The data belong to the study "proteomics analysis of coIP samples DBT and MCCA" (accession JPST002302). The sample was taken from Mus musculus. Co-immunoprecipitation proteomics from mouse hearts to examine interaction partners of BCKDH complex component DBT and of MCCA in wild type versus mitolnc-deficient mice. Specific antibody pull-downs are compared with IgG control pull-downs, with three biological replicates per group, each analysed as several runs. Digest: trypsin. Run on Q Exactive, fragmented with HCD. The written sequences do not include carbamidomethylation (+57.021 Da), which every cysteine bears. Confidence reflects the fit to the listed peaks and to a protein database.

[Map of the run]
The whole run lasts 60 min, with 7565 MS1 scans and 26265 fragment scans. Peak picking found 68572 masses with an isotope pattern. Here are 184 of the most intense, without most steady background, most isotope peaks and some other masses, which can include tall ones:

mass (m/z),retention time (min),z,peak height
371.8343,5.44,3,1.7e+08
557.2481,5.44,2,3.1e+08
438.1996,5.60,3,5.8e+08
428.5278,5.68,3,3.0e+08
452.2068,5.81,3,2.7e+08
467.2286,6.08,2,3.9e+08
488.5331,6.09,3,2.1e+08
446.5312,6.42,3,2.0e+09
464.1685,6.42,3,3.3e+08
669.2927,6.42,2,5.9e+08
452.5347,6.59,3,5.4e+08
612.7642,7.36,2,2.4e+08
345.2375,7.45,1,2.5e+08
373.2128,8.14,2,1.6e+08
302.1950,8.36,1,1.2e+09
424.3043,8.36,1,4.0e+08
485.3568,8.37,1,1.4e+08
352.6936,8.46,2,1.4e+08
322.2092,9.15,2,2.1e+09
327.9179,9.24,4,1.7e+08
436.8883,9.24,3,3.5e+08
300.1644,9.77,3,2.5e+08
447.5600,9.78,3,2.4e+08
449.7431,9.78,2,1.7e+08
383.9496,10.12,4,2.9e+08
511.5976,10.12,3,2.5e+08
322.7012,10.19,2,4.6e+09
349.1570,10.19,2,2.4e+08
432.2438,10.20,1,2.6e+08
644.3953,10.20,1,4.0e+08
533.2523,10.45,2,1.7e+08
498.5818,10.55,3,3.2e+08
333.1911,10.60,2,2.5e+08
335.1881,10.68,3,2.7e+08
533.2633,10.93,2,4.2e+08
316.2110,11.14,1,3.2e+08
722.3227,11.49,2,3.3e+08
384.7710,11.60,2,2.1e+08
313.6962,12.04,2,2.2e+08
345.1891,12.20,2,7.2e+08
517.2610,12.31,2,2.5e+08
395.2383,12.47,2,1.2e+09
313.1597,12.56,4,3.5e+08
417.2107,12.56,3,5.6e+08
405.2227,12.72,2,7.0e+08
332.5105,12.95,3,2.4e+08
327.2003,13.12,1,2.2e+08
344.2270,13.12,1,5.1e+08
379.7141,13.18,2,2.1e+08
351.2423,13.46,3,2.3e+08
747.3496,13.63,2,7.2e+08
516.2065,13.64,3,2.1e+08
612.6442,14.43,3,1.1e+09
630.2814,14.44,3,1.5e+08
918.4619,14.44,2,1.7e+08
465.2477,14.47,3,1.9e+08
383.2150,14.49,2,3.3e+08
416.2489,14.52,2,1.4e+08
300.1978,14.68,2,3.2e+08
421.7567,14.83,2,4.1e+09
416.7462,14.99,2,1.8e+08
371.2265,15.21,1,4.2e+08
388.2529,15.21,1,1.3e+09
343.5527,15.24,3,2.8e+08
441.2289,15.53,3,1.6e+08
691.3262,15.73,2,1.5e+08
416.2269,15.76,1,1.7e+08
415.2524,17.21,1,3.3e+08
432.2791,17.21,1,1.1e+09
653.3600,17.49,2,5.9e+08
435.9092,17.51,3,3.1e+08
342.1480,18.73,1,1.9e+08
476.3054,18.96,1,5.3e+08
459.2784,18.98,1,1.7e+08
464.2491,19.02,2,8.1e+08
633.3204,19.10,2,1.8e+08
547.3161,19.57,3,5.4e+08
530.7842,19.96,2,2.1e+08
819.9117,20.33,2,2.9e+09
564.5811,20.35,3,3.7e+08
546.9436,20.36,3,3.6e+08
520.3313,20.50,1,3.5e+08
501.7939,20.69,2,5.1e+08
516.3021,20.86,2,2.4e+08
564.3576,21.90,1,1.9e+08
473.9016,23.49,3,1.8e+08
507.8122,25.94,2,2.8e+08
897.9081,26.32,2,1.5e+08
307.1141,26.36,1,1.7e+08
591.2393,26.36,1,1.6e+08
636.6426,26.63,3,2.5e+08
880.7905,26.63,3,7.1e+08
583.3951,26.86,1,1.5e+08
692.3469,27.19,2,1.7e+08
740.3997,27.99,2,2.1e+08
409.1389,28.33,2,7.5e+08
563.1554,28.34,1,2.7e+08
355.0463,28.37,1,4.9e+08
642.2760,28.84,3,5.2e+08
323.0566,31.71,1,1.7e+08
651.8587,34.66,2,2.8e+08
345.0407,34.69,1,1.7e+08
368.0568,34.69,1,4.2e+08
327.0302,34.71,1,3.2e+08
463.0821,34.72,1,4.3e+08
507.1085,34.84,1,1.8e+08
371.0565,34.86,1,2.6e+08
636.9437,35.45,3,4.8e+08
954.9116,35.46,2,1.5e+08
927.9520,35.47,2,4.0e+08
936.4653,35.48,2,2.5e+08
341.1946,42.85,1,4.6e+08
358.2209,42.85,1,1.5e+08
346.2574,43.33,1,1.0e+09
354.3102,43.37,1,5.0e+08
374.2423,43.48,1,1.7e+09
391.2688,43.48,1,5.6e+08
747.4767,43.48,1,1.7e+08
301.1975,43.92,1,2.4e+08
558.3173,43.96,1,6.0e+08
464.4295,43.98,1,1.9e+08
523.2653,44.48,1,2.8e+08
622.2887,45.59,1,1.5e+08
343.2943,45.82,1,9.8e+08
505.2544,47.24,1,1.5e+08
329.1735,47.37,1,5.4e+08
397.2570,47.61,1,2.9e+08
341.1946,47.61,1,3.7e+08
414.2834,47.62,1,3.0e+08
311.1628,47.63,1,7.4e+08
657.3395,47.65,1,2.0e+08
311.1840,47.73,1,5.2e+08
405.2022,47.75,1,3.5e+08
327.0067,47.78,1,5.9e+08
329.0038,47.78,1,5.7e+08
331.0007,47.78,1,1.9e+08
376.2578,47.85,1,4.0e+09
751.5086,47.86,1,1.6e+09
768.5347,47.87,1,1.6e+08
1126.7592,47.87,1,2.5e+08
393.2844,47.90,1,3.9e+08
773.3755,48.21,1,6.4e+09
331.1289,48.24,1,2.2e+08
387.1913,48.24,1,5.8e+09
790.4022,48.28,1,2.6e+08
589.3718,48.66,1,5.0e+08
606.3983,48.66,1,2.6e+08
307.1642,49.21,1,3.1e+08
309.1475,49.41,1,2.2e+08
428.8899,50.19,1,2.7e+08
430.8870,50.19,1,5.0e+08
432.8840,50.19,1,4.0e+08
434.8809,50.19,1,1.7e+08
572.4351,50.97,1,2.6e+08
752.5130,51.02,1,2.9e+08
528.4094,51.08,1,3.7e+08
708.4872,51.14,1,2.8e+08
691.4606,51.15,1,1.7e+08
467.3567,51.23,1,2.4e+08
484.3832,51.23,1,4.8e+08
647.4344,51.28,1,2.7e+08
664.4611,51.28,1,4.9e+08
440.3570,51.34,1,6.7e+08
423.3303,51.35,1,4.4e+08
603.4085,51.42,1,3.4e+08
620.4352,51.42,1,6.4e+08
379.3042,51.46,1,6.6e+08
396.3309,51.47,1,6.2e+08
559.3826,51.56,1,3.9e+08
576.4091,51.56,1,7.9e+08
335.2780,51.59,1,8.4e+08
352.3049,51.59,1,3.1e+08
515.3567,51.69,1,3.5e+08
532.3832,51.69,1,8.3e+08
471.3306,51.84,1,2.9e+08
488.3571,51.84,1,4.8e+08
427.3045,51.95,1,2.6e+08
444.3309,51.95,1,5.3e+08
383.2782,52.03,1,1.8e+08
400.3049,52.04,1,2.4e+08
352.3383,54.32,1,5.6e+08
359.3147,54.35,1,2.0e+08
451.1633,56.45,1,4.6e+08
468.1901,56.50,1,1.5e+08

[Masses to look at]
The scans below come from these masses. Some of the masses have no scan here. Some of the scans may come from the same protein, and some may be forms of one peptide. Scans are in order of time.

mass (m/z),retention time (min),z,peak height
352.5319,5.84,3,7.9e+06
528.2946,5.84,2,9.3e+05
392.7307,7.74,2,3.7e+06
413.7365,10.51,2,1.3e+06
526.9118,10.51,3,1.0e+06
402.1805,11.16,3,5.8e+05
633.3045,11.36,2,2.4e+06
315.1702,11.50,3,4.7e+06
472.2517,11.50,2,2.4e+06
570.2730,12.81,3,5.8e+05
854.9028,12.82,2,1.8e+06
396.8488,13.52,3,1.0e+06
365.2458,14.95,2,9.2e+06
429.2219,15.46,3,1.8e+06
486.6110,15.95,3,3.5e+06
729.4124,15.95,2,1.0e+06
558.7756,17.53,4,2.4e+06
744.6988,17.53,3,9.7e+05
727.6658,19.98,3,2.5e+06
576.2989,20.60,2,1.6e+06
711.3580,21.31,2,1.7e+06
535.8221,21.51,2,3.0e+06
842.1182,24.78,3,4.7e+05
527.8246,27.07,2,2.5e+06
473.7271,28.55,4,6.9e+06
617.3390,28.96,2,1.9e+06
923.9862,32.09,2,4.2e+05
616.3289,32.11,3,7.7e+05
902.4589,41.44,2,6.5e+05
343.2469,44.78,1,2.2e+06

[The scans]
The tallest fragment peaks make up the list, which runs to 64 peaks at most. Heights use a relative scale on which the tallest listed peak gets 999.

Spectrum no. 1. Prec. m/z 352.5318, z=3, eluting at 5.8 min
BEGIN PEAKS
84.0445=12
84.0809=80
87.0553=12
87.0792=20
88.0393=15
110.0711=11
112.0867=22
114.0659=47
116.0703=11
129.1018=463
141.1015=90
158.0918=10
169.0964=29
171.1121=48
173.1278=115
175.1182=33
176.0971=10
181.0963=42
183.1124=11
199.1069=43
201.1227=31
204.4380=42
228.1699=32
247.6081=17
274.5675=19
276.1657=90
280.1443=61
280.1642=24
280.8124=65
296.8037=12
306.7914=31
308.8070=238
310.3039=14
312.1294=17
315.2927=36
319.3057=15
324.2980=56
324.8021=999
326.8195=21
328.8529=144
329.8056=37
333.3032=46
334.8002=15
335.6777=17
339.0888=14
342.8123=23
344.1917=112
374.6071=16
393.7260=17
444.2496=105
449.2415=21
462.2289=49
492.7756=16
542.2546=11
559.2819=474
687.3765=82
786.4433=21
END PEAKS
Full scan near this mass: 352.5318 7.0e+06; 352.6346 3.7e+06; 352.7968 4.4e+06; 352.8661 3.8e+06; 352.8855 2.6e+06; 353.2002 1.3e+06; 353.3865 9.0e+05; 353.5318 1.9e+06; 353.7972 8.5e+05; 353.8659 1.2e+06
Fragment assignments: 84.0445 = imm. E-18 | 84.0809 = imm. K-17 | 112.0867 = imm. R-17 | 141.1015 = a2 | 158.0918 = y1-17 | 169.0964 = b2 | 175.1182 = y1 | 276.1657 = y2 | 280.1443 = y5^2 | 328.8529 = y9^3 | 335.6777 = y6-17^2 | 344.1917 = y6^2 | 393.7260 = y7^2 | 444.2496 = y8^2 | 462.2289 = y4 | 492.7756 = y9^2 | 542.2546 = y5-17 | 559.2819 = y5 | 687.3765 = y6 | 786.4433 = y7
Best match: APTVKPGETR (almost certain)
Protein: Titin (Ttn, A2ASS6)

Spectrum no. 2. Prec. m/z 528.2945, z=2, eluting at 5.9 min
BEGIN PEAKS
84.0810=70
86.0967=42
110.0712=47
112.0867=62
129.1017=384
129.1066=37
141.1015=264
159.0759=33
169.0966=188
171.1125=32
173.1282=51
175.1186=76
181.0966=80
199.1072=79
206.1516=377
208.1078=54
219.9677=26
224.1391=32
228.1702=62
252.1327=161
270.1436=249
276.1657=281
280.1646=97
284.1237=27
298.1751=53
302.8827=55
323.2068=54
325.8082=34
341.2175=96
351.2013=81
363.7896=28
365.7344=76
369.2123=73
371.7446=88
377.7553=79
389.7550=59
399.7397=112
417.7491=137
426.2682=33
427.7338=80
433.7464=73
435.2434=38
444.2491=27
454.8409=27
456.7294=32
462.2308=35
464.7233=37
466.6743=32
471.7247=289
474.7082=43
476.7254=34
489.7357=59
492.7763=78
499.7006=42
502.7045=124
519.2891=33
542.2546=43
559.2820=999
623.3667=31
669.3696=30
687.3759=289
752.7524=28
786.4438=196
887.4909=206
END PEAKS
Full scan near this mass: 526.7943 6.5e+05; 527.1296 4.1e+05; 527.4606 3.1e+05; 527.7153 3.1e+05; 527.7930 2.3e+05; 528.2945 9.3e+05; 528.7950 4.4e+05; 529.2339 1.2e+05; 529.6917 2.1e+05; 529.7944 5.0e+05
The same neutral mass as scan 1, at another charge and at about the same time. Shared peaks include that scan's y1, y2, y4, y5, y6, y7, y8^2 and y9^2.
Fragment assignments: 84.0810 = imm. K-17 | 112.0867 = imm. R-17 | 141.1015 = a2 | 169.0966 = b2 | 171.1125 = int PT-28 | 175.1186 = y1 | 181.0966 = int PT-18 | 199.1072 = int PT | 228.1702 = int VK | 252.1327 = b3-18 | 270.1436 = b3 | 276.1657 = y2 | 280.1646 = int PTV-18 | 284.1237 = int PGE | 298.1751 = int PTV | 341.2175 = a4 | 351.2013 = b4-18 | 369.2123 = b4 | 426.2682 = int PTVK | 435.2434 = y8-18^2 | 444.2491 = y8^2 | 462.2308 = y4 | 492.7763 = y9^2 | 519.2891 = precursor-18^2 | 542.2546 = y5-17 | 559.2820 = y5 | 669.3696 = y6-18 | 687.3759 = y6 | 786.4438 = y7 | 887.4909 = y8
Best match: APTVKPGETR (almost certain)
Protein: Titin (Ttn, A2ASS6)

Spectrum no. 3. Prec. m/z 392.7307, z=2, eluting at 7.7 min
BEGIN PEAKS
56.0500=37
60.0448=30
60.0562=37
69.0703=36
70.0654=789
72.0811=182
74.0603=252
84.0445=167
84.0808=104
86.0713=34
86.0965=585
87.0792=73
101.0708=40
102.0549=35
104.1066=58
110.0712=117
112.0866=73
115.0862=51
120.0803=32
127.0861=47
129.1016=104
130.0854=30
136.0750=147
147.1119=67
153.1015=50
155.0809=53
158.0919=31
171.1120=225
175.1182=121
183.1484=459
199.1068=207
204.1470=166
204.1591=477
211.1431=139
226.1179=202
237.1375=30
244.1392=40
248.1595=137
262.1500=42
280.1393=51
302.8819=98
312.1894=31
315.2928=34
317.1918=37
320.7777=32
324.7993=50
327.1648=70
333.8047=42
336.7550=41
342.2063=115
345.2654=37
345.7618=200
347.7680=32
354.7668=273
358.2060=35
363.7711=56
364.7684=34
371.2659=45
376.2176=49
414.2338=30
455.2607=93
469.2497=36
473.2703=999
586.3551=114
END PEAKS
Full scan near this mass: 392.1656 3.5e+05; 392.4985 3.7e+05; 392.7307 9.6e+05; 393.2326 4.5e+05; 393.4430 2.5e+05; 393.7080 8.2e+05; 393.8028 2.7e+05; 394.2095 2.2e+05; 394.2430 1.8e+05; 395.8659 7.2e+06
Fragment assignments: 70.0654 = imm. P | 74.0603 = a1 | 84.0445 = imm. Q-17 | 84.0808 = imm. K-17 | 86.0965 = imm. L/I | 101.0708 = imm. Q | 129.1016 = y1-18 | 130.0854 = y1-17 | 147.1119 = y1 | 171.1120 = a2 | 183.1484 = int PI-28 | 199.1068 = b2 | 211.1431 = int PI | 226.1179 = int PQ | 237.1375 = y4^2 | 248.1595 = y2 | 312.1894 = b3 | 327.1648 = int PQT | 342.2063 = y6^2 | 358.2060 = y3-18 | 376.2176 = y3 | 455.2607 = y4-18 | 473.2703 = y4 | 586.3551 = y5
Best match: TPIPQTK (almost certain)
Protein: Titin (Ttn, A2ASS6)

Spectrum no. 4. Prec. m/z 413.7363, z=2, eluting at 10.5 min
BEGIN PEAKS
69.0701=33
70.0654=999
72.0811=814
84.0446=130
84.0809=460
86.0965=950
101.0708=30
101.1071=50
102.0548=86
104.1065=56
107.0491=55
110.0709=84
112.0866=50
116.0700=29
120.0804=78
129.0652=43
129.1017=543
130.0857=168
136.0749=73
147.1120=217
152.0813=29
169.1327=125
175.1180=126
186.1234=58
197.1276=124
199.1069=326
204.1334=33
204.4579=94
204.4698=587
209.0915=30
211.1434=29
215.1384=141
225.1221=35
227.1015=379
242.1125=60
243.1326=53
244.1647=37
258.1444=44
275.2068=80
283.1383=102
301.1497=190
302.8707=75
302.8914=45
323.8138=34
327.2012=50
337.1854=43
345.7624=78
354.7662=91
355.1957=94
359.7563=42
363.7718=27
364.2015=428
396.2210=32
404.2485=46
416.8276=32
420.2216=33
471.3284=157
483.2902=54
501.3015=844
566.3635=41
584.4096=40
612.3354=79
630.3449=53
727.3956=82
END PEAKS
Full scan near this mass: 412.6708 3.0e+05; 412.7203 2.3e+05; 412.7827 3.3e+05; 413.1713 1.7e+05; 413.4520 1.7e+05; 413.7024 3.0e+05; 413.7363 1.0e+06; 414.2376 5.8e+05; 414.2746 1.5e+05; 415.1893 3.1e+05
Fragment assignments: 70.0654 = imm. P | 72.0811 = imm. V | 84.0446 = imm. E-18 | 84.0809 = imm. K-17 | 101.1071 = imm. K | 102.0548 = imm. E | 129.1017 = y1-18 | 130.0857 = y1-17 | 147.1120 = y1 | 169.1327 = a2 | 197.1276 = b2 | 199.1069 = int PE-28 | 209.0915 = int PE-18 | 227.1015 = int PE | 275.2068 = y2 | 355.1957 = y6-18^2 | 364.2015 = y6^2 | 483.2902 = y4-18 | 501.3015 = y4 | 612.3354 = y5-18 | 630.3449 = y5 | 727.3956 = y6
Best match: VPEEPKK (highly likely)
Protein: Titin (Ttn, A2ASS6)

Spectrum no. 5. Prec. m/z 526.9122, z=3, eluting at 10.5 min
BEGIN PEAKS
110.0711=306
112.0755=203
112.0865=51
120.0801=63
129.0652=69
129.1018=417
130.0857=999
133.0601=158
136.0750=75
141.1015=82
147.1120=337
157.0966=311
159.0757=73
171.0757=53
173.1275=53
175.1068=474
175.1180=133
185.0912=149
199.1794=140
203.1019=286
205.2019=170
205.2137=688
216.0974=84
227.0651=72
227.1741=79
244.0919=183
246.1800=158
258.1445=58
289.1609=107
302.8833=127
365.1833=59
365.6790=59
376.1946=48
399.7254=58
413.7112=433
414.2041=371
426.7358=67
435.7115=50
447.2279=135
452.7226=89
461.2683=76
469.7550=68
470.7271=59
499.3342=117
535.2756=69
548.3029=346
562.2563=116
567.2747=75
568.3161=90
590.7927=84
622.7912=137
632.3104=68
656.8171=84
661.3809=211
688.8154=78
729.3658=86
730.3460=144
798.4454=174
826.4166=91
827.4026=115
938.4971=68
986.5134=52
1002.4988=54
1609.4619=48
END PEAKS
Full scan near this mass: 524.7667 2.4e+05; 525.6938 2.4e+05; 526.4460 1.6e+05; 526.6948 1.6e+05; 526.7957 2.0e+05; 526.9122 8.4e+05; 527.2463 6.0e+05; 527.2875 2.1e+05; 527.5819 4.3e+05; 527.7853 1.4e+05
Fragment assignments: 110.0711 = imm. H | 129.1018 = y1-18 | 130.0857 = y1-17 | 147.1120 = y1 | 175.1068 = a2 | 185.0912 = b2-18 | 203.1019 = b2 | 216.0974 = int SQ | 244.0919 = int DQ | 246.1800 = y2 | 399.7254 = y7^2 | 461.2683 = y4 | 535.2756 = y10-64^2 | 548.3029 = y5 | 567.2747 = y10^2 | 622.7912 = y11-17^2 | 656.8171 = y12-64^2 | 661.3809 = y6 | 688.8154 = y12^2 | 798.4454 = y7 | 938.4971 = y9-64 | 1002.4988 = y9
Best match: TTDQMGM(ox)HISSQVK (about even); else TTDQM(ox)GMHISSQVK (about even)
The fragments leave the site open.
Protein: Titin (Ttn, A2ASS6)

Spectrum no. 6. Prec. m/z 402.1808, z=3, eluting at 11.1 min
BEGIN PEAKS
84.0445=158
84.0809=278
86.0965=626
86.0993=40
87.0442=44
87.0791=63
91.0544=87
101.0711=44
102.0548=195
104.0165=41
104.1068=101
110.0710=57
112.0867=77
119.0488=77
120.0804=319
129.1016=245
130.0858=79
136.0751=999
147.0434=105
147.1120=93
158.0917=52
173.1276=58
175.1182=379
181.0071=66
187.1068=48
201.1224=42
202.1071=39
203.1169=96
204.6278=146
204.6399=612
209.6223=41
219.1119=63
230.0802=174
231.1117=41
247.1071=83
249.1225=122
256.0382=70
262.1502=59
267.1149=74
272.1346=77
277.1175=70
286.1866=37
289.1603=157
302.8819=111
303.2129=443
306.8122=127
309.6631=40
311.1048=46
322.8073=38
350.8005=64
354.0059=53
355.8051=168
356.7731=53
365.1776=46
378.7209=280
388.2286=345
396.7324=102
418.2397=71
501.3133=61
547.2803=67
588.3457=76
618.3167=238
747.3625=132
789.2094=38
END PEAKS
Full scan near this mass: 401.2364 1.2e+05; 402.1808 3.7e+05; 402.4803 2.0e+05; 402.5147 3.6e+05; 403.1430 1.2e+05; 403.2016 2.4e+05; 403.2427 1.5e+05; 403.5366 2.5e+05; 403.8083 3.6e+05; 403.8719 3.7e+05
Fragment assignments: 84.0445 = imm. E-18 | 84.0809 = imm. K-17 | 102.0548 = imm. E | 112.0867 = imm. R-17 | 120.0804 = imm. F | 136.0751 = imm. Y | 158.0917 = y1-17 | 175.1182 = y1 | 209.6223 = y3^2 | 247.1071 = b2-64 | 286.1866 = y2-17 | 303.2129 = y2 | 309.6631 = y5^2 | 311.1048 = b2 | 365.1776 = y6-18^2 | 418.2397 = y3 | 547.2803 = y4 | 618.3167 = y5 | 747.3625 = y6
Best match: YM(ox)FEAEDKR (almost certain)
Protein: Titin (Ttn, A2ASS6)

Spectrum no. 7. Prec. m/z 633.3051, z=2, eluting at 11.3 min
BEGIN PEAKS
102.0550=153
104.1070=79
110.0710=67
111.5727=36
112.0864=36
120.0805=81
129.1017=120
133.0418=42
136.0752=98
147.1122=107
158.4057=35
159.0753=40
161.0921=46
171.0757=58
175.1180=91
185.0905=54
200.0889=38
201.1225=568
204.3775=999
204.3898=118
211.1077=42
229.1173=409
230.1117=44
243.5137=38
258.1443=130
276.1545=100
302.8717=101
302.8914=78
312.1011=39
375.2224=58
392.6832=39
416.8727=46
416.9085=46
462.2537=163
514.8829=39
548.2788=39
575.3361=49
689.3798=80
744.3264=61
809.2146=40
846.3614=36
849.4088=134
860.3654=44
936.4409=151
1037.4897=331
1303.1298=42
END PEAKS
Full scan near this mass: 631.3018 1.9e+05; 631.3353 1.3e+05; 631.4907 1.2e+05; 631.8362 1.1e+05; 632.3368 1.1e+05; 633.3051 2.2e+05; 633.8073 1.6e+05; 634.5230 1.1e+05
Fragment assignments: 102.0550 = imm. E | 129.1017 = y1-18 | 133.0418 = imm. C(cam) | 147.1122 = y1 | 201.1225 = a2 | 211.1077 = b2-18 | 229.1173 = b2 | 258.1443 = y2-18 | 276.1545 = y2 | 375.2224 = y3 | 462.2537 = y4 | 575.3361 = y5 | 689.3798 = y6 | 849.4088 = y7 | 936.4409 = y8 | 1037.4897 = y9
Best match: VETSCNLSVEK (almost certain)
Protein: Titin (Ttn, A2ASS6)

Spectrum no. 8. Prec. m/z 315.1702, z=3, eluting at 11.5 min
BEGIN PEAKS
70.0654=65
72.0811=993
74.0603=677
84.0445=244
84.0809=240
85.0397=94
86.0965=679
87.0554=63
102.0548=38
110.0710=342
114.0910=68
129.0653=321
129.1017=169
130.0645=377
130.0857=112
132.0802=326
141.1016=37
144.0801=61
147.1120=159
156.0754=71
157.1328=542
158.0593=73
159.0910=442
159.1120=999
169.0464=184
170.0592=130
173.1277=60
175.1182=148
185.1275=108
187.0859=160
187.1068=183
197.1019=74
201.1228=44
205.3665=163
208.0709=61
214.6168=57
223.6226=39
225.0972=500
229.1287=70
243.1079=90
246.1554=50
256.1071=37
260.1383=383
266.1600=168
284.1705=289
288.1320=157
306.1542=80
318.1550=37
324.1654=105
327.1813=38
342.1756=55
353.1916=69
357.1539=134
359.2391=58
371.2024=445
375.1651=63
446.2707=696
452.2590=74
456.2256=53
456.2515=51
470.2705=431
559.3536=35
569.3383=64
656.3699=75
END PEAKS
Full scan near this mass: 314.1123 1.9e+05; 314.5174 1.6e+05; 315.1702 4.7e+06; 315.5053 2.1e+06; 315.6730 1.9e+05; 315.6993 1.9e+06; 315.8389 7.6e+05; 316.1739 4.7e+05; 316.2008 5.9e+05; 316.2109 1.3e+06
Fragment assignments: 72.0811 = imm. V | 74.0603 = y1^2 | 84.0809 = imm. K-17 | 110.0710 = imm. H | 129.1017 = y1-18 | 130.0857 = y1-17 | 147.1120 = y1 | 159.0910 = imm. W | 260.1383 = a2 | 266.1600 = y2-18 | 284.1705 = y2 | 288.1320 = b2 | 306.1542 = int VSH-18 | 324.1654 = int VSH | 353.1916 = y3-18 | 357.1539 = b3-18 | 371.2024 = y3 | 375.1651 = b3 | 452.2590 = y4-18 | 456.2256 = b4-18 | 470.2705 = y4 | 569.3383 = y5 | 656.3699 = y6
Best match: TWSVVSHK (almost certain)
Protein: Titin (Ttn, A2ASS6)

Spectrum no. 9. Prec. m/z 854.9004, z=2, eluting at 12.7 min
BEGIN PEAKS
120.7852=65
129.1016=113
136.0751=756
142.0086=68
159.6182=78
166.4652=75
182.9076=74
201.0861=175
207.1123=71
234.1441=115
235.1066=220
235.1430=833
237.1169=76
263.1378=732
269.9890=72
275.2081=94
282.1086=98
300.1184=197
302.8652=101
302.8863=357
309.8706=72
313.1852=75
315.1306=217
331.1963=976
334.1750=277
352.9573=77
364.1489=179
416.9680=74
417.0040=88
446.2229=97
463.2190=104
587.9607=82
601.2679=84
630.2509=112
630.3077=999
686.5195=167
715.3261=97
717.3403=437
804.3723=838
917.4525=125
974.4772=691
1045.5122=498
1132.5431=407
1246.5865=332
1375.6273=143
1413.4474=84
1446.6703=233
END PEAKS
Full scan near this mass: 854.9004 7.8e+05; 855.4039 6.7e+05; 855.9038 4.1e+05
Fragment assignments: 129.1016 = y1-18 | 136.0751 = imm. Y | 201.0861 = int AE | 207.1123 = int YA-28 | 234.1441 = y2 | 235.1066 = int YA | 235.1430 = a2 | 263.1378 = b2 | 282.1086 = int PSD-18 | 300.1184 = int PSD | 313.1852 = y3-18 | 315.1306 = int AEN | 331.1963 = y3 | 334.1750 = b3 | 364.1489 = int YAE | 446.2229 = y4 | 463.2190 = b4 | 630.3077 = y6 | 715.3261 = y15-17^2 | 717.3403 = y7 | 804.3723 = y8 | 917.4525 = y9 | 974.4772 = y10 | 1045.5122 = y11 | 1132.5431 = y12 | 1246.5865 = y13 | 1375.6273 = y14 | 1446.6703 = y15
Best match: VYAENSAGLSSPSDPSK (almost certain)
Protein: Titin (Ttn, A2ASS6)

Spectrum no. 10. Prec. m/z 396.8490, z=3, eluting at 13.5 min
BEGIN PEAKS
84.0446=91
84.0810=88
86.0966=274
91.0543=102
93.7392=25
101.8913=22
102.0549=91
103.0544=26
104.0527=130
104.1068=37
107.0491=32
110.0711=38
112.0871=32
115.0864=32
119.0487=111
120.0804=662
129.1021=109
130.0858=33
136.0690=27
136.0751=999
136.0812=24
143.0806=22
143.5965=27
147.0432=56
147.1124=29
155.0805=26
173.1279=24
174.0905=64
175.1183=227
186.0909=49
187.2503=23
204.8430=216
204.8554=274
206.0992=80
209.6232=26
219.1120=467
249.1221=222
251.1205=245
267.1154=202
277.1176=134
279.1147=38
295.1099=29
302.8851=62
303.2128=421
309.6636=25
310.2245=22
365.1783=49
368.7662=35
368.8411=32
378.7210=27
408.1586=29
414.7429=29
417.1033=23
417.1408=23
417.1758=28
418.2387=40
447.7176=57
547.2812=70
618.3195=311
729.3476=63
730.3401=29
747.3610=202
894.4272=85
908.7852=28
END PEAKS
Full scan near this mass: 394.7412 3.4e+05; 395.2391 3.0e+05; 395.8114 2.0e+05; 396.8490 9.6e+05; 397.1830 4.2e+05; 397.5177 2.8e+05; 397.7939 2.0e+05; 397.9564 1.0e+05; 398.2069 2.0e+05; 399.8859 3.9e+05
Compared with scan 6, the neutral mass is about 16.00 Da lighter. Recurring here: scan 6's y1, y2, y3, y3^2, y4, y5, y5^2 and y6. Moved by the same mass: that scan's b2 to 295.1099.
Fragment assignments: 84.0446 = imm. E-18 | 84.0810 = imm. K-17 | 102.0549 = imm. E | 104.0527 = imm. M | 112.0871 = imm. R-17 | 120.0804 = imm. F | 136.0751 = imm. Y | 143.5965 = y2-17^2 | 175.1183 = y1 | 209.6232 = y3^2 | 249.1221 = int FE-28 | 251.1205 = int MF-28 | 267.1154 = a2 | 277.1176 = int FE | 279.1147 = int MF | 295.1099 = b2 | 303.2128 = y2 | 309.6636 = y5^2 | 365.1783 = y6-18^2 | 408.1586 = int MFE | 418.2387 = y3 | 447.7176 = y7^2 | 547.2812 = y4 | 618.3195 = y5 | 729.3476 = y6-18 | 730.3401 = y6-17 | 747.3610 = y6 | 894.4272 = y7
Best match: YMFEAEDKR (almost certain)
Protein: Titin (Ttn, A2ASS6)

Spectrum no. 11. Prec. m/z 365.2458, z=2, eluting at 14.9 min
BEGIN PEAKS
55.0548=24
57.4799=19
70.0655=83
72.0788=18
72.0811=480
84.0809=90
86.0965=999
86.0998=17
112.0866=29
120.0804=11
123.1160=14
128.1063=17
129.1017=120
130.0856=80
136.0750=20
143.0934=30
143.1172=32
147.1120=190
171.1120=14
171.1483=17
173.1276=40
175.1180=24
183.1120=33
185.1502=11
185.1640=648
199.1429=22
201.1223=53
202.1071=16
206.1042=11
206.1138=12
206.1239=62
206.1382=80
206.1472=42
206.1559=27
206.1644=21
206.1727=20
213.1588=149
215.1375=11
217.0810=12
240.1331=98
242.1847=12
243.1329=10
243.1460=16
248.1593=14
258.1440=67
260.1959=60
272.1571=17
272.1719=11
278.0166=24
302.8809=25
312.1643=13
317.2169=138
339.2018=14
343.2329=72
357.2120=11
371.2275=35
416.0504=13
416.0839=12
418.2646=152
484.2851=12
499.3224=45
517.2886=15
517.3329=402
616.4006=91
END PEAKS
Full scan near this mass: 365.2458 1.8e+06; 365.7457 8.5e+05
Fragment assignments: 72.0811 = imm. V | 84.0809 = imm. K-17 | 86.0965 = imm. L/I | 129.1017 = y1-18 | 130.0856 = y1-17 | 143.1172 = int GL-28 | 147.1120 = y1 | 171.1120 = int GL | 171.1483 = int VV-28 | 185.1640 = a2 | 199.1429 = int VV | 201.1223 = y4-17^2 | 213.1588 = b2 | 240.1331 = int VTG-18 | 242.1847 = y2-18 | 258.1440 = int VTG | 260.1959 = y2 | 272.1571 = int TGL | 317.2169 = y3 | 357.2120 = int VVTG | 371.2275 = int VTGL | 418.2646 = y4 | 499.3224 = y5-18 | 517.3329 = y5 | 616.4006 = y6
Best match: LVVTGLK (almost certain)
Protein: Titin (Ttn, A2ASS6)

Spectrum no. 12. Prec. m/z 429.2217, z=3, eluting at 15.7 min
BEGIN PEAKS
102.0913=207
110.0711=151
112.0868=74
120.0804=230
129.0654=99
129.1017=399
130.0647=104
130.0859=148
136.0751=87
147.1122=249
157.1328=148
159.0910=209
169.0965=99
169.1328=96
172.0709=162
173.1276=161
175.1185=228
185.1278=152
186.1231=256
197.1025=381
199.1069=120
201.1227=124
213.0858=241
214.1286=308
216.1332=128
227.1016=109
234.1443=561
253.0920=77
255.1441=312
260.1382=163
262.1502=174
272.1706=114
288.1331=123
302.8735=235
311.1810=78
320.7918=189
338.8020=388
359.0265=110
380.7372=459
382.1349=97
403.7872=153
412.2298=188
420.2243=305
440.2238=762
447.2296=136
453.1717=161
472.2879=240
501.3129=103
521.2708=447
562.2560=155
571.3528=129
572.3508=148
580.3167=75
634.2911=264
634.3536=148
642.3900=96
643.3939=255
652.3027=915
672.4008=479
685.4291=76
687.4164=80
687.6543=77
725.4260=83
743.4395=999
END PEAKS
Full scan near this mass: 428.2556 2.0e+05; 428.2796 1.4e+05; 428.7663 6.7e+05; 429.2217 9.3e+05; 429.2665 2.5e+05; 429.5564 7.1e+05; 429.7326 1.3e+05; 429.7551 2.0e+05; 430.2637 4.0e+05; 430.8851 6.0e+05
Fragment assignments: 112.0868 = imm. R-17 | 129.1017 = y1-18 | 130.0859 = y1-17 | 147.1122 = y1 | 159.0910 = imm. W | 197.1025 = b2-17 | 214.1286 = b2 | 216.1332 = y2-18 | 234.1443 = y2 | 260.1382 = b5-18^2 | 311.1810 = b3 | 412.2298 = a4 | 420.2243 = y3 | 440.2238 = b4 | 521.2708 = y4 | 634.2911 = b6-18 | 634.3536 = y5 | 652.3027 = b6
Best match: GRPEPDITWSK (almost certain)
Protein: Titin (Ttn, A2ASS6)

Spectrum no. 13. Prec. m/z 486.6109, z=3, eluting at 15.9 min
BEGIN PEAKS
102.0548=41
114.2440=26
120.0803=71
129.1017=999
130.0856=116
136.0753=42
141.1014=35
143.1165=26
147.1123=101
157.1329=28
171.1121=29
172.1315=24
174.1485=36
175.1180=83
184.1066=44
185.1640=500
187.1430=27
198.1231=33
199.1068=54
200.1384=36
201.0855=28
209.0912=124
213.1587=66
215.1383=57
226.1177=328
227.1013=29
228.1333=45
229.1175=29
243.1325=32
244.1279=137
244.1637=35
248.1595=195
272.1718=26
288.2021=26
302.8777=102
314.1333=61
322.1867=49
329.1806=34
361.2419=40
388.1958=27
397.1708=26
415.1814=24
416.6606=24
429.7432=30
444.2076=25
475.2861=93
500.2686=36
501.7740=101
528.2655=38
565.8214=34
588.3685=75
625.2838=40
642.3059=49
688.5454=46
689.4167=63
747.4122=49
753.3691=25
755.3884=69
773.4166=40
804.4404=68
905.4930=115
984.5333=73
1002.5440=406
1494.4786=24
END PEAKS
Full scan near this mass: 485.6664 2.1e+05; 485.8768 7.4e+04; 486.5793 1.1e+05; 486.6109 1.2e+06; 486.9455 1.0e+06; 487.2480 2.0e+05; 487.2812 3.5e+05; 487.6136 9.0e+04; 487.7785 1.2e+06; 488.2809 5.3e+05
Fragment assignments: 129.1017 = y1-18 | 130.0856 = y1-17 | 147.1123 = y1 | 185.1640 = a2 | 213.1587 = b2 | 248.1595 = y2 | 314.1333 = int PTD | 329.1806 = int TLN | 361.2419 = y3 | 415.1814 = int PTDT | 444.2076 = int DTLN | 475.2861 = y4 | 501.7740 = y9^2 | 528.2655 = int PTDTL | 565.8214 = y10^2 | 588.3685 = y5 | 642.3059 = int PTDTLN | 689.4167 = y6 | 804.4404 = y7 | 905.4930 = y8 | 984.5333 = y9-18 | 1002.5440 = y9
Best match: VIDKPTDTLNITK (almost certain)
Protein: Titin (Ttn, A2ASS6)

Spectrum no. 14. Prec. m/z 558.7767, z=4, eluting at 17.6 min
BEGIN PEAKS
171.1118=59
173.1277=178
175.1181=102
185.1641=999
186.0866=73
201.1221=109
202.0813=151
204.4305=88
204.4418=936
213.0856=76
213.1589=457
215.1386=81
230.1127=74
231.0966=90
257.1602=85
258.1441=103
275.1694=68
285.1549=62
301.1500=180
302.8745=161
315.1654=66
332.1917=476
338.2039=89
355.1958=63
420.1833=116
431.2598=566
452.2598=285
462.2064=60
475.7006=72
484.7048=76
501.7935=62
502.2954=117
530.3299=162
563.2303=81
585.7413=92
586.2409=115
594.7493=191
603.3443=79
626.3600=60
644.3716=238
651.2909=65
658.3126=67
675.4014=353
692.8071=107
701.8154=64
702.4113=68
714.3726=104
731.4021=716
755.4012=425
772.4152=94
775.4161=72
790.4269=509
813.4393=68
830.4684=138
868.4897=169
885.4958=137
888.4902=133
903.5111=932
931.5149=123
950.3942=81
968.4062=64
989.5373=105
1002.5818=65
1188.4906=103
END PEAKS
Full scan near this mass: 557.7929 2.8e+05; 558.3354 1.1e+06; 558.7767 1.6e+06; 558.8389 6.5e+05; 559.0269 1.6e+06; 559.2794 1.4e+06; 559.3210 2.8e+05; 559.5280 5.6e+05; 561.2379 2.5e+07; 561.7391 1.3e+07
Fragment assignments: 204.4305 = b5^3 | 213.0856 = b2-18 | 231.0966 = b2 | 257.1602 = y2-18 | 258.1441 = y2-17 | 275.1694 = y2 | 285.1549 = int VGQ | 301.1500 = int VSN | 315.1654 = y3-17 | 332.1917 = y3 | 431.2598 = y4 | 475.7006 = b9-18^2 | 484.7048 = b9^2 | 530.3299 = y5 | 585.7413 = b11-18^2 | 586.2409 = b11-17^2 | 594.7493 = b11^2 | 644.3716 = y6 | 651.2909 = b12^2 | 692.8071 = b13-18^2 | 701.8154 = b13^2 | 714.3726 = y7-17 | 731.4021 = y7 | 813.4393 = y8-17 | 830.4684 = y8 | 931.5149 = y9 | 950.3942 = b9-18 | 968.4062 = b9 | 1188.4906 = b11
Best match: ETHKDDGGQYGITVSNVVGQK (almost certain)
Protein: Titin (Ttn, A2ASS6)

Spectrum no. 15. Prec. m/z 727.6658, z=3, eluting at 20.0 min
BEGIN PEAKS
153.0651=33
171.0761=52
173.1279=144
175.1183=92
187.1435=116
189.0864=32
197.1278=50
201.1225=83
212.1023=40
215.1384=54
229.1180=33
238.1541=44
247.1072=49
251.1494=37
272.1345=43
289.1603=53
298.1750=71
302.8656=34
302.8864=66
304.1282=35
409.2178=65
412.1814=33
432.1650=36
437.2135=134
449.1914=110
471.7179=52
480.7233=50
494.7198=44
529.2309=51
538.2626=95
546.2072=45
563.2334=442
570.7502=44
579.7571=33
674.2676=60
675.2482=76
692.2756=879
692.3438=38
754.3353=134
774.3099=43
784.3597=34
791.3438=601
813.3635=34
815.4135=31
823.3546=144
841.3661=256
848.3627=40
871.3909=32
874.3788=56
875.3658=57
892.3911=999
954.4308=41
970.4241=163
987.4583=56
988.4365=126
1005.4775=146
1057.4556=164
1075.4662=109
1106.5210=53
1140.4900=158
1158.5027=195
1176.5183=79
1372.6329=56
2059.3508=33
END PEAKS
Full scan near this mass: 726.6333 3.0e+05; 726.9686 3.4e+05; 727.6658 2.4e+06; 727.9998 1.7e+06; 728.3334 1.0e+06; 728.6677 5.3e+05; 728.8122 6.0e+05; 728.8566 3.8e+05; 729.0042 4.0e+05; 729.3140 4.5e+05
Fragment assignments: 171.0761 = int ST-18 | 173.1279 = int TV-28 | 175.1183 = y1 | 187.1435 = int TL-28 | 189.0864 = int ST | 197.1278 = int TL-18 | 201.1225 = int TV | 215.1384 = int TL | 229.1180 = int DI | 251.1494 = int IH | 272.1345 = y2-17 | 289.1603 = y2 | 409.2178 = a4 | 412.1814 = b8-18^2 | 432.1650 = y3-17 | 437.2135 = b4 | 449.1914 = y3 | 494.7198 = b9^2 | 529.2309 = b10-18^2 | 538.2626 = b5 | 546.2072 = y4-17 | 563.2334 = y4 | 579.7571 = b11-18^2 | 674.2676 = y5-18 | 675.2482 = y5-17 | 692.2756 = y5 | 754.3353 = b7 | 774.3099 = y6-17 | 791.3438 = y6 | 813.3635 = y14-18^2 | 823.3546 = b8-18 | 841.3661 = b8 | 874.3788 = y7-18 | 875.3658 = y7-17 | 892.3911 = y7 | 970.4241 = b9-18 | 987.4583 = y8-18 | 988.4365 = b9 | 1005.4775 = y8 | 1057.4556 = b10-18 | 1075.4662 = b10 | 1106.5210 = y9 | 1158.5027 = b11-18 | 1176.5183 = b11 | 1372.6329 = b13-18
Best match: ADIHTTDSFSTLTVENCNR (almost certain)
Protein: Titin (Ttn, A2ASS6)

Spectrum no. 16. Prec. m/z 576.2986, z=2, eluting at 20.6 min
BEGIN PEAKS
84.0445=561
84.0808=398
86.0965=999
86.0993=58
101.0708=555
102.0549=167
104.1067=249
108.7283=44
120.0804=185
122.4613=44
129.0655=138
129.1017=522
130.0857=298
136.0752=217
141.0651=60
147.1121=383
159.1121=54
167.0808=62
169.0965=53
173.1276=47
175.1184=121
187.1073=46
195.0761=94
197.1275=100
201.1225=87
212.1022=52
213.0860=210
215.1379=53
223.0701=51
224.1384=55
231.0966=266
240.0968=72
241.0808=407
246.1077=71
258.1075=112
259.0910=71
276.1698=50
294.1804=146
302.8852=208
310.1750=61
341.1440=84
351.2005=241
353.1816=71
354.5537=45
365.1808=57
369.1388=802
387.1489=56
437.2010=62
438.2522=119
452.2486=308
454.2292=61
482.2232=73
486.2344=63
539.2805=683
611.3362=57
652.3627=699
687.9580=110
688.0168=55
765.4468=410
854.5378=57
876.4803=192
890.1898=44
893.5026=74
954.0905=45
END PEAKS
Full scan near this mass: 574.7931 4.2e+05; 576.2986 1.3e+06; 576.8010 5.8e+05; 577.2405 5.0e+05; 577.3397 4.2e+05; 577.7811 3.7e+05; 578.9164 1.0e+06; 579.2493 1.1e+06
Fragment assignments: 84.0445 = imm. E-18 | 84.0808 = imm. K-17 | 86.0965 = imm. L/I | 101.0708 = imm. Q | 102.0549 = a1 | 120.0804 = imm. F | 129.1017 = y1-18 | 130.0857 = y1-17 | 147.1121 = y1 | 173.1276 = int LS-28 | 201.1225 = int LS | 231.0966 = a2 | 240.0968 = int EQ-18 | 241.0808 = b2-18 | 246.1077 = int STG | 258.1075 = int EQ | 259.0910 = b2 | 276.1698 = y2-18 | 294.1804 = y2 | 351.2005 = y3 | 369.1388 = b3-18 | 387.1489 = b3 | 438.2522 = y8-18^2 | 452.2486 = y4 | 482.2232 = b4-18 | 539.2805 = y5 | 652.3627 = y6 | 765.4468 = y7 | 876.4803 = y8-17 | 893.5026 = y8
Best match: EEQLLSTGFK (almost certain)
Protein: Titin (Ttn, A2ASS6)

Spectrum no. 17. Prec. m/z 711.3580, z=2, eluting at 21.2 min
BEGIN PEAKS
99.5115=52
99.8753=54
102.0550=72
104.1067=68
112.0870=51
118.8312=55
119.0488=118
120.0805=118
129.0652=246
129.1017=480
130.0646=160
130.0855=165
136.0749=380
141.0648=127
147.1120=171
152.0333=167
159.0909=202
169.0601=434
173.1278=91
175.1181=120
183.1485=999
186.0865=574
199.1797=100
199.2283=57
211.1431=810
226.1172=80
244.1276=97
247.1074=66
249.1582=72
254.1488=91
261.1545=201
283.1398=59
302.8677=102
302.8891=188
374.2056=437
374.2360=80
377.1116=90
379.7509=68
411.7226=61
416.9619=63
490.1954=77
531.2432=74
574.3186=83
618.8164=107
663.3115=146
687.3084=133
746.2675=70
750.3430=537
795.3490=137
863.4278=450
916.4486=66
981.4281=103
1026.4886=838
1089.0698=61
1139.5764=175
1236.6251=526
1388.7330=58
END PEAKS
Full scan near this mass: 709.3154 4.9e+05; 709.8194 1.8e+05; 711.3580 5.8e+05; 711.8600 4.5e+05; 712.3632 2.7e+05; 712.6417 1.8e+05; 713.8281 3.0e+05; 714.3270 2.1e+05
Fragment assignments: 102.0550 = imm. E | 129.1017 = y1-18 | 130.0855 = y1-17 | 136.0749 = imm. Y | 147.1120 = y1 | 169.0601 = b2-17 | 183.1485 = int PL-28 | 186.0865 = b2 | 211.1431 = int PL | 226.1172 = int QP | 244.1276 = y2-17 | 261.1545 = y2 | 283.1398 = b3 | 374.2056 = int PLY | 374.2360 = y3 | 377.1116 = int SCE | 490.1954 = int LSCE | 574.3186 = int PLYLS | 618.8164 = y10^2 | 663.3115 = y5 | 750.3430 = y6 | 863.4278 = y7 | 1026.4886 = y8 | 1139.5764 = y9 | 1236.6251 = y10
Best match: GQPLYLSCELNK (almost certain)
Protein: Titin (Ttn, A2ASS6)

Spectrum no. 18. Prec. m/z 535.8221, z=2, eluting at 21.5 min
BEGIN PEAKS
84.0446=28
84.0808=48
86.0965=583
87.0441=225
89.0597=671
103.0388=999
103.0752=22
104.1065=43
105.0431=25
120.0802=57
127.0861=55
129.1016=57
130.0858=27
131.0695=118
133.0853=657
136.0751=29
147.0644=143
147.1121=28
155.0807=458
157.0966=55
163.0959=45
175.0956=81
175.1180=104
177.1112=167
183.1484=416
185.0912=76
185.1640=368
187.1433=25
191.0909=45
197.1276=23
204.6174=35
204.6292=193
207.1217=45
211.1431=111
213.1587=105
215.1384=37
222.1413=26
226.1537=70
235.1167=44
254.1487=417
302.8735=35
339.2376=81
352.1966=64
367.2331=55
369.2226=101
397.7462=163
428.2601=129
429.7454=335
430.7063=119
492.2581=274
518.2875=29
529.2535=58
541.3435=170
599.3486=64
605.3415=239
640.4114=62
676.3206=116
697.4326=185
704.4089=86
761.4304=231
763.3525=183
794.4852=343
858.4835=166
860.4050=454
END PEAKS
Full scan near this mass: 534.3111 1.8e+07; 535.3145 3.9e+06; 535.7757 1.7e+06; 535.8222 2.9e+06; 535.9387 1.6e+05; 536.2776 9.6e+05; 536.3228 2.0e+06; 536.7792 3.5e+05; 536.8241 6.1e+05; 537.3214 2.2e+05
Fragment assignments: 86.0965 = imm. L/I | 175.1180 = y1 | 185.1640 = a2 | 213.1587 = b2 | 254.1487 = int VPG | 339.2376 = a4 | 367.2331 = b4 | 397.7462 = y8-64^2 | 428.2601 = y4-64 | 429.7454 = y8^2 | 492.2581 = y4 | 541.3435 = y5-64 | 605.3415 = y5 | 640.4114 = y6-64 | 697.4326 = y7-64 | 704.4089 = y6 | 761.4304 = y7 | 794.4852 = y8-64 | 858.4835 = y8
Best match: IVPGVIGLM(ox)R (almost certain)
Protein: Titin (Ttn, A2ASS6)

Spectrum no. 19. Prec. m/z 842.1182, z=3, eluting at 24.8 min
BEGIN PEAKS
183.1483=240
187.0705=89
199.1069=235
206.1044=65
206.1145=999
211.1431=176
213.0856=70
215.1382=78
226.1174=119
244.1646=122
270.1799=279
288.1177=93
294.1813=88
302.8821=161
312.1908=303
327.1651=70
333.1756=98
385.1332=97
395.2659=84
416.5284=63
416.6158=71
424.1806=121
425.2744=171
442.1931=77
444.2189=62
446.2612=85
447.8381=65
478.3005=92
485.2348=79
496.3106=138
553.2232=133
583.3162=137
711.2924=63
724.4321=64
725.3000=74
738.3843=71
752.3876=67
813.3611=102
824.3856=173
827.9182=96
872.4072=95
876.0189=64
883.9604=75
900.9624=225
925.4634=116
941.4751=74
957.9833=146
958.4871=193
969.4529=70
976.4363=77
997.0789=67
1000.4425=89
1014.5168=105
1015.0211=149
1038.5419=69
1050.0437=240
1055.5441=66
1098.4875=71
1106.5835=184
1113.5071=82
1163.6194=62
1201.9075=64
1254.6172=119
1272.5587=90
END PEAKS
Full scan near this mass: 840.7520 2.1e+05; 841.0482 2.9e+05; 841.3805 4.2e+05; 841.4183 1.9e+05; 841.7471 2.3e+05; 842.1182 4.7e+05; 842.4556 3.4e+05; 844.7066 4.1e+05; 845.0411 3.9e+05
Fragment assignments: 199.1069 = b2 | 294.1813 = b3-18 | 312.1908 = b3 | 333.1756 = y3 | 395.2659 = int PILA | 425.2744 = b4 | 446.2612 = y4 | 478.3005 = b5-18 | 496.3106 = b5 | 583.3162 = y5 | 738.3843 = y13^2 | 900.9624 = y16^2 | 957.9833 = y17^2 | 958.4871 = y17^2 iso1 | 1014.5168 = y18^2 | 1015.0211 = y18^2 iso1 | 1050.0437 = y19^2 | 1106.5835 = y20^2
Best match: TPILAINPIDRPGEPENLHIADK picked at isotope +1 (highly likely)
Protein: Titin (Ttn, A2ASS6)

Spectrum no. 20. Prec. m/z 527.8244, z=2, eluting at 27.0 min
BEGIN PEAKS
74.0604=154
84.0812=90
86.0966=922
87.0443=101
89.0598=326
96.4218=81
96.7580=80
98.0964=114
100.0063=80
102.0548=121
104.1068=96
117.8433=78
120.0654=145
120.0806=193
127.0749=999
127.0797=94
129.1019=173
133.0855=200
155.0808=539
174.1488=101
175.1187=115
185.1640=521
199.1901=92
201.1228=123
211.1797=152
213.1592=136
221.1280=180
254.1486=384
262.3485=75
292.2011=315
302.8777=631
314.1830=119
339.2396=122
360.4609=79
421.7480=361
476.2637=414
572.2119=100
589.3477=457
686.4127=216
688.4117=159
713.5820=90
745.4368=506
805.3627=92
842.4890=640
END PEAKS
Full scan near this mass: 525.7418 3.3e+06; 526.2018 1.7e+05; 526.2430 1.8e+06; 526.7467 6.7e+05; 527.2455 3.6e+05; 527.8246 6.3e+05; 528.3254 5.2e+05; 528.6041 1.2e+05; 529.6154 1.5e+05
Against scan 18, the neutral mass is about 16.00 Da lighter. Recurring here: that scan's b2 and y1. Shifted by that mass: that scan's y4 to 476.2637, y5 to 589.3477, y6 to 688.4117, y7 to 745.4368, y8 to 842.4890.
Fragment assignments: 86.0966 = imm. L/I | 155.0808 = int PG | 175.1187 = y1 | 185.1640 = a2 | 213.1592 = b2 | 254.1486 = int VPG | 292.2011 = b3-18 | 421.7480 = y8^2 | 476.2637 = y4 | 589.3477 = y5 | 688.4117 = y6 | 745.4368 = y7 | 842.4890 = y8
Best match: IVPGVIGLMR (almost certain)
Protein: Titin (Ttn, A2ASS6)

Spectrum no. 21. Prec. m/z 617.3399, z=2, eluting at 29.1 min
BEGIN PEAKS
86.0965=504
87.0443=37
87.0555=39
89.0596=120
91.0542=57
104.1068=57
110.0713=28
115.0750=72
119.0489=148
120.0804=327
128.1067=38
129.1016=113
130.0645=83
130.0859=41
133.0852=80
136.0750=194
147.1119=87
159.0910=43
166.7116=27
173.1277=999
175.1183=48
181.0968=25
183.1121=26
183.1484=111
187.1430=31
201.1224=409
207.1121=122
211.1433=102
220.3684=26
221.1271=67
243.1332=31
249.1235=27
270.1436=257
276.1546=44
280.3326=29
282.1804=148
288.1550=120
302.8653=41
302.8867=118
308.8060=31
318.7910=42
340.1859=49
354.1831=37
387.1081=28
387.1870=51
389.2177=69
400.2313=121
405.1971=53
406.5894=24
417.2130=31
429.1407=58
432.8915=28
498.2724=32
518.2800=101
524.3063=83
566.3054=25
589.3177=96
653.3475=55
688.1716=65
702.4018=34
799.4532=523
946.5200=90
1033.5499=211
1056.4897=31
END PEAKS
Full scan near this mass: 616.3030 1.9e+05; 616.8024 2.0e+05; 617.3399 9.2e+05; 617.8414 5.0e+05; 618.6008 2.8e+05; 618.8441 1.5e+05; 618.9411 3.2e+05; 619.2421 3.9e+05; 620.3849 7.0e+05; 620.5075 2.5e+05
Fragment assignments: 86.0965 = imm. L/I | 120.0804 = imm. F | 129.1016 = y1-18 | 130.0859 = y1-17 | 147.1119 = y1 | 173.1277 = a2 | 183.1121 = b2-18 | 183.1484 = int PL-28 | 201.1224 = b2 | 211.1433 = int PL | 243.1332 = int LE | 270.1436 = b3-18 | 276.1546 = y2 | 282.1804 = int PLA | 288.1550 = b3 | 387.1870 = y3-18 | 400.2313 = y7^2 | 405.1971 = y3 | 417.2130 = b4-18 | 518.2800 = y4 | 524.3063 = int PLALE | 589.3177 = y5 | 653.3475 = int PLALEE | 702.4018 = y6 | 799.4532 = y7 | 946.5200 = y8 | 1033.5499 = y9
Best match: SLSFPLALEEK (almost certain)
Protein: Titin (Ttn, A2ASS6)

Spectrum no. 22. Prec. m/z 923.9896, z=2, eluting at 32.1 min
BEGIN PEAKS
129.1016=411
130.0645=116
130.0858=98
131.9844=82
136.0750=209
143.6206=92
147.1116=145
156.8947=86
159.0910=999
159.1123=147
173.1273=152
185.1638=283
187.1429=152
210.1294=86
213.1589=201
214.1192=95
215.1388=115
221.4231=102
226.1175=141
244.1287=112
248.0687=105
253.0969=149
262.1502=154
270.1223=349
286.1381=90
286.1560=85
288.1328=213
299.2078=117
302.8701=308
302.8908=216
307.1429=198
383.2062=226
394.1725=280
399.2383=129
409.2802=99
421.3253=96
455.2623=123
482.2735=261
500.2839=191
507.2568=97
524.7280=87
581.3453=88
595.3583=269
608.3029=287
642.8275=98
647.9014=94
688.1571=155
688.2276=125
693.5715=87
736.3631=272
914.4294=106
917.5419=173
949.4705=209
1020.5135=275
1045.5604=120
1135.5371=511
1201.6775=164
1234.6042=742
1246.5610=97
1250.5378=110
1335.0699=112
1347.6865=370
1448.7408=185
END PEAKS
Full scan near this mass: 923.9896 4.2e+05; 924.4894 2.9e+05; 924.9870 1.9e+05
Fragment assignments: 129.1016 = y1-18 | 130.0858 = y1-17 | 147.1116 = y1 | 159.0910 = imm. W | 185.1638 = a2 | 187.1429 = int TL-28 | 213.1589 = b2 | 214.1192 = int NV | 215.1388 = int TL | 248.0687 = int SC | 270.1223 = int WT-18 | 286.1381 = int VDA | 286.1560 = int VW | 288.1328 = int WT | 307.1429 = y2 | 394.1725 = y3 | 399.2383 = b3 | 482.2735 = b4-18 | 500.2839 = b4 | 507.2568 = y4 | 595.3583 = b5-18 | 608.3029 = y5 | 736.3631 = y6 | 949.4705 = y8 | 1020.5135 = y9 | 1135.5371 = y10 | 1234.6042 = y11 | 1347.6865 = y12 | 1448.7408 = y13
Best match: LVWTLVDANVQTLSCK (almost certain)
Protein: Titin (Ttn, A2ASS6)

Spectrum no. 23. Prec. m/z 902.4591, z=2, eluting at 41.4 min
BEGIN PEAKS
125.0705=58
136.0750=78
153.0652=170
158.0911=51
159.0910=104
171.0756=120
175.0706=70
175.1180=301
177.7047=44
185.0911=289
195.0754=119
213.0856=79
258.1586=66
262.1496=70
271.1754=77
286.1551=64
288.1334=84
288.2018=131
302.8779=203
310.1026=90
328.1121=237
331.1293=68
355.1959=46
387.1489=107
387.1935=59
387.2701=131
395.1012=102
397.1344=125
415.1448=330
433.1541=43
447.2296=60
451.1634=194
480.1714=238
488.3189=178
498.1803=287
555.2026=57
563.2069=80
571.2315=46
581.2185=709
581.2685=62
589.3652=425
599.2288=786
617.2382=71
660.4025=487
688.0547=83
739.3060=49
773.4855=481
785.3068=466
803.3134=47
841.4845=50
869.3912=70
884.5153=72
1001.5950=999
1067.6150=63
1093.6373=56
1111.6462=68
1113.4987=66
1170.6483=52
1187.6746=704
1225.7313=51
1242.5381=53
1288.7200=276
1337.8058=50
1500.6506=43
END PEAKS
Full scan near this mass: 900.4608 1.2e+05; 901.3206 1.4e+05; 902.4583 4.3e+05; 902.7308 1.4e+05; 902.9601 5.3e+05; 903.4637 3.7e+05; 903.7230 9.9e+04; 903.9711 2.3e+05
Fragment assignments: 158.0911 = y1-17 | 159.0910 = imm. W | 175.1180 = y1 | 185.0911 = a2 | 195.0754 = b2-18 | 213.0856 = b2 | 258.1586 = int WV-28 | 271.1754 = y2-17 | 286.1551 = int WV | 288.1334 = int TW | 288.2018 = y2 | 310.1026 = b3-18 | 328.1121 = b3 | 387.1489 = a4 | 387.2701 = y3 | 397.1344 = b4-18 | 415.1448 = b4 | 488.3189 = y4 | 498.1803 = b5-18 | 589.3652 = y5 | 599.2288 = b6-18 | 617.2382 = b6 | 660.4025 = y6 | 773.4855 = y7 | 785.3068 = b7-18 | 803.3134 = b7 | 884.5153 = y8-18 | 1001.5950 = y9 | 1170.6483 = y10-17 | 1187.6746 = y10 | 1288.7200 = y11
Best match: (pyro)-QTDSTTWVELATTVIR (almost certain)
Protein: Titin (Ttn, A2ASS6)

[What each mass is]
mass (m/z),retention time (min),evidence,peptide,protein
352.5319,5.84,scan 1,APTVKPGETR,Ttn
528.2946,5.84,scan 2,APTVKPGETR,Ttn
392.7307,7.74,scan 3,TPIPQTK,Ttn
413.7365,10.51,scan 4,VPEEPKK,Ttn
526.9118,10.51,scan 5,TTDQMGM(ox)HISSQVK (site uncertain),Ttn
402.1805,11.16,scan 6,YM(ox)FEAEDKR,Ttn
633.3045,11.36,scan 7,VETSCNLSVEK,Ttn
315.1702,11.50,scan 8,TWSVVSHK,Ttn
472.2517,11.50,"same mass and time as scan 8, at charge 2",TWSVVSHK,Ttn
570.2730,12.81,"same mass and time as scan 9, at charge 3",VYAENSAGLSSPSDPSK,Ttn
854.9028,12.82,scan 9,VYAENSAGLSSPSDPSK,Ttn
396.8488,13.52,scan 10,YMFEAEDKR,Ttn
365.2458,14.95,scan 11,LVVTGLK,Ttn
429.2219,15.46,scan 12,GRPEPDITWSK,Ttn
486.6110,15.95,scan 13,VIDKPTDTLNITK,Ttn
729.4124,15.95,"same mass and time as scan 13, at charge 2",VIDKPTDTLNITK,Ttn
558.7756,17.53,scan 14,ETHKDDGGQYGITVSNVVGQK,Ttn
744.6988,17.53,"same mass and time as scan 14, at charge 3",ETHKDDGGQYGITVSNVVGQK,Ttn
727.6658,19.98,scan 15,ADIHTTDSFSTLTVENCNR,Ttn
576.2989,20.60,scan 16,EEQLLSTGFK,Ttn
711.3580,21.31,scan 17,GQPLYLSCELNK,Ttn
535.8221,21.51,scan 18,IVPGVIGLM(ox)R,Ttn
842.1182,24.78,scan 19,TPILAINPIDRPGEPENLHIADK picked at isotope +1,Ttn
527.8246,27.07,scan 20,IVPGVIGLMR,Ttn
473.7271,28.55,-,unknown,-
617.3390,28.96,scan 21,SLSFPLALEEK,Ttn
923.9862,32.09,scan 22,LVWTLVDANVQTLSCK,Ttn
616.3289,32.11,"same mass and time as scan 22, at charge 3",LVWTLVDANVQTLSCK,Ttn
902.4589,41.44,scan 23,(pyro)-QTDSTTWVELATTVIR,Ttn
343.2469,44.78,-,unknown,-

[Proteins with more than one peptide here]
- Scans 1, 2, 3, 4, 5, 6, 7, 8, 9, 10, 11, 12, 13, 14, 15, 16, 17, 18, 19, 20, 21, 22 and 23: 20 peptides of Titin (Ttn, A2ASS6). These scans cover residues 780-793, 862-871, 2528-2538, 3281-3290, 3991-4001, 10537-10543, 13016-13027, 13047-13056, 13698-13706, 17227-17239, 18269-18275, 19723-19733, 19879-19901, 22989-23004, 24182-24188, 24471-24486, 25080-25100, 29200-29207, 29620-29636 and 30191-30209 of its 35213 residues.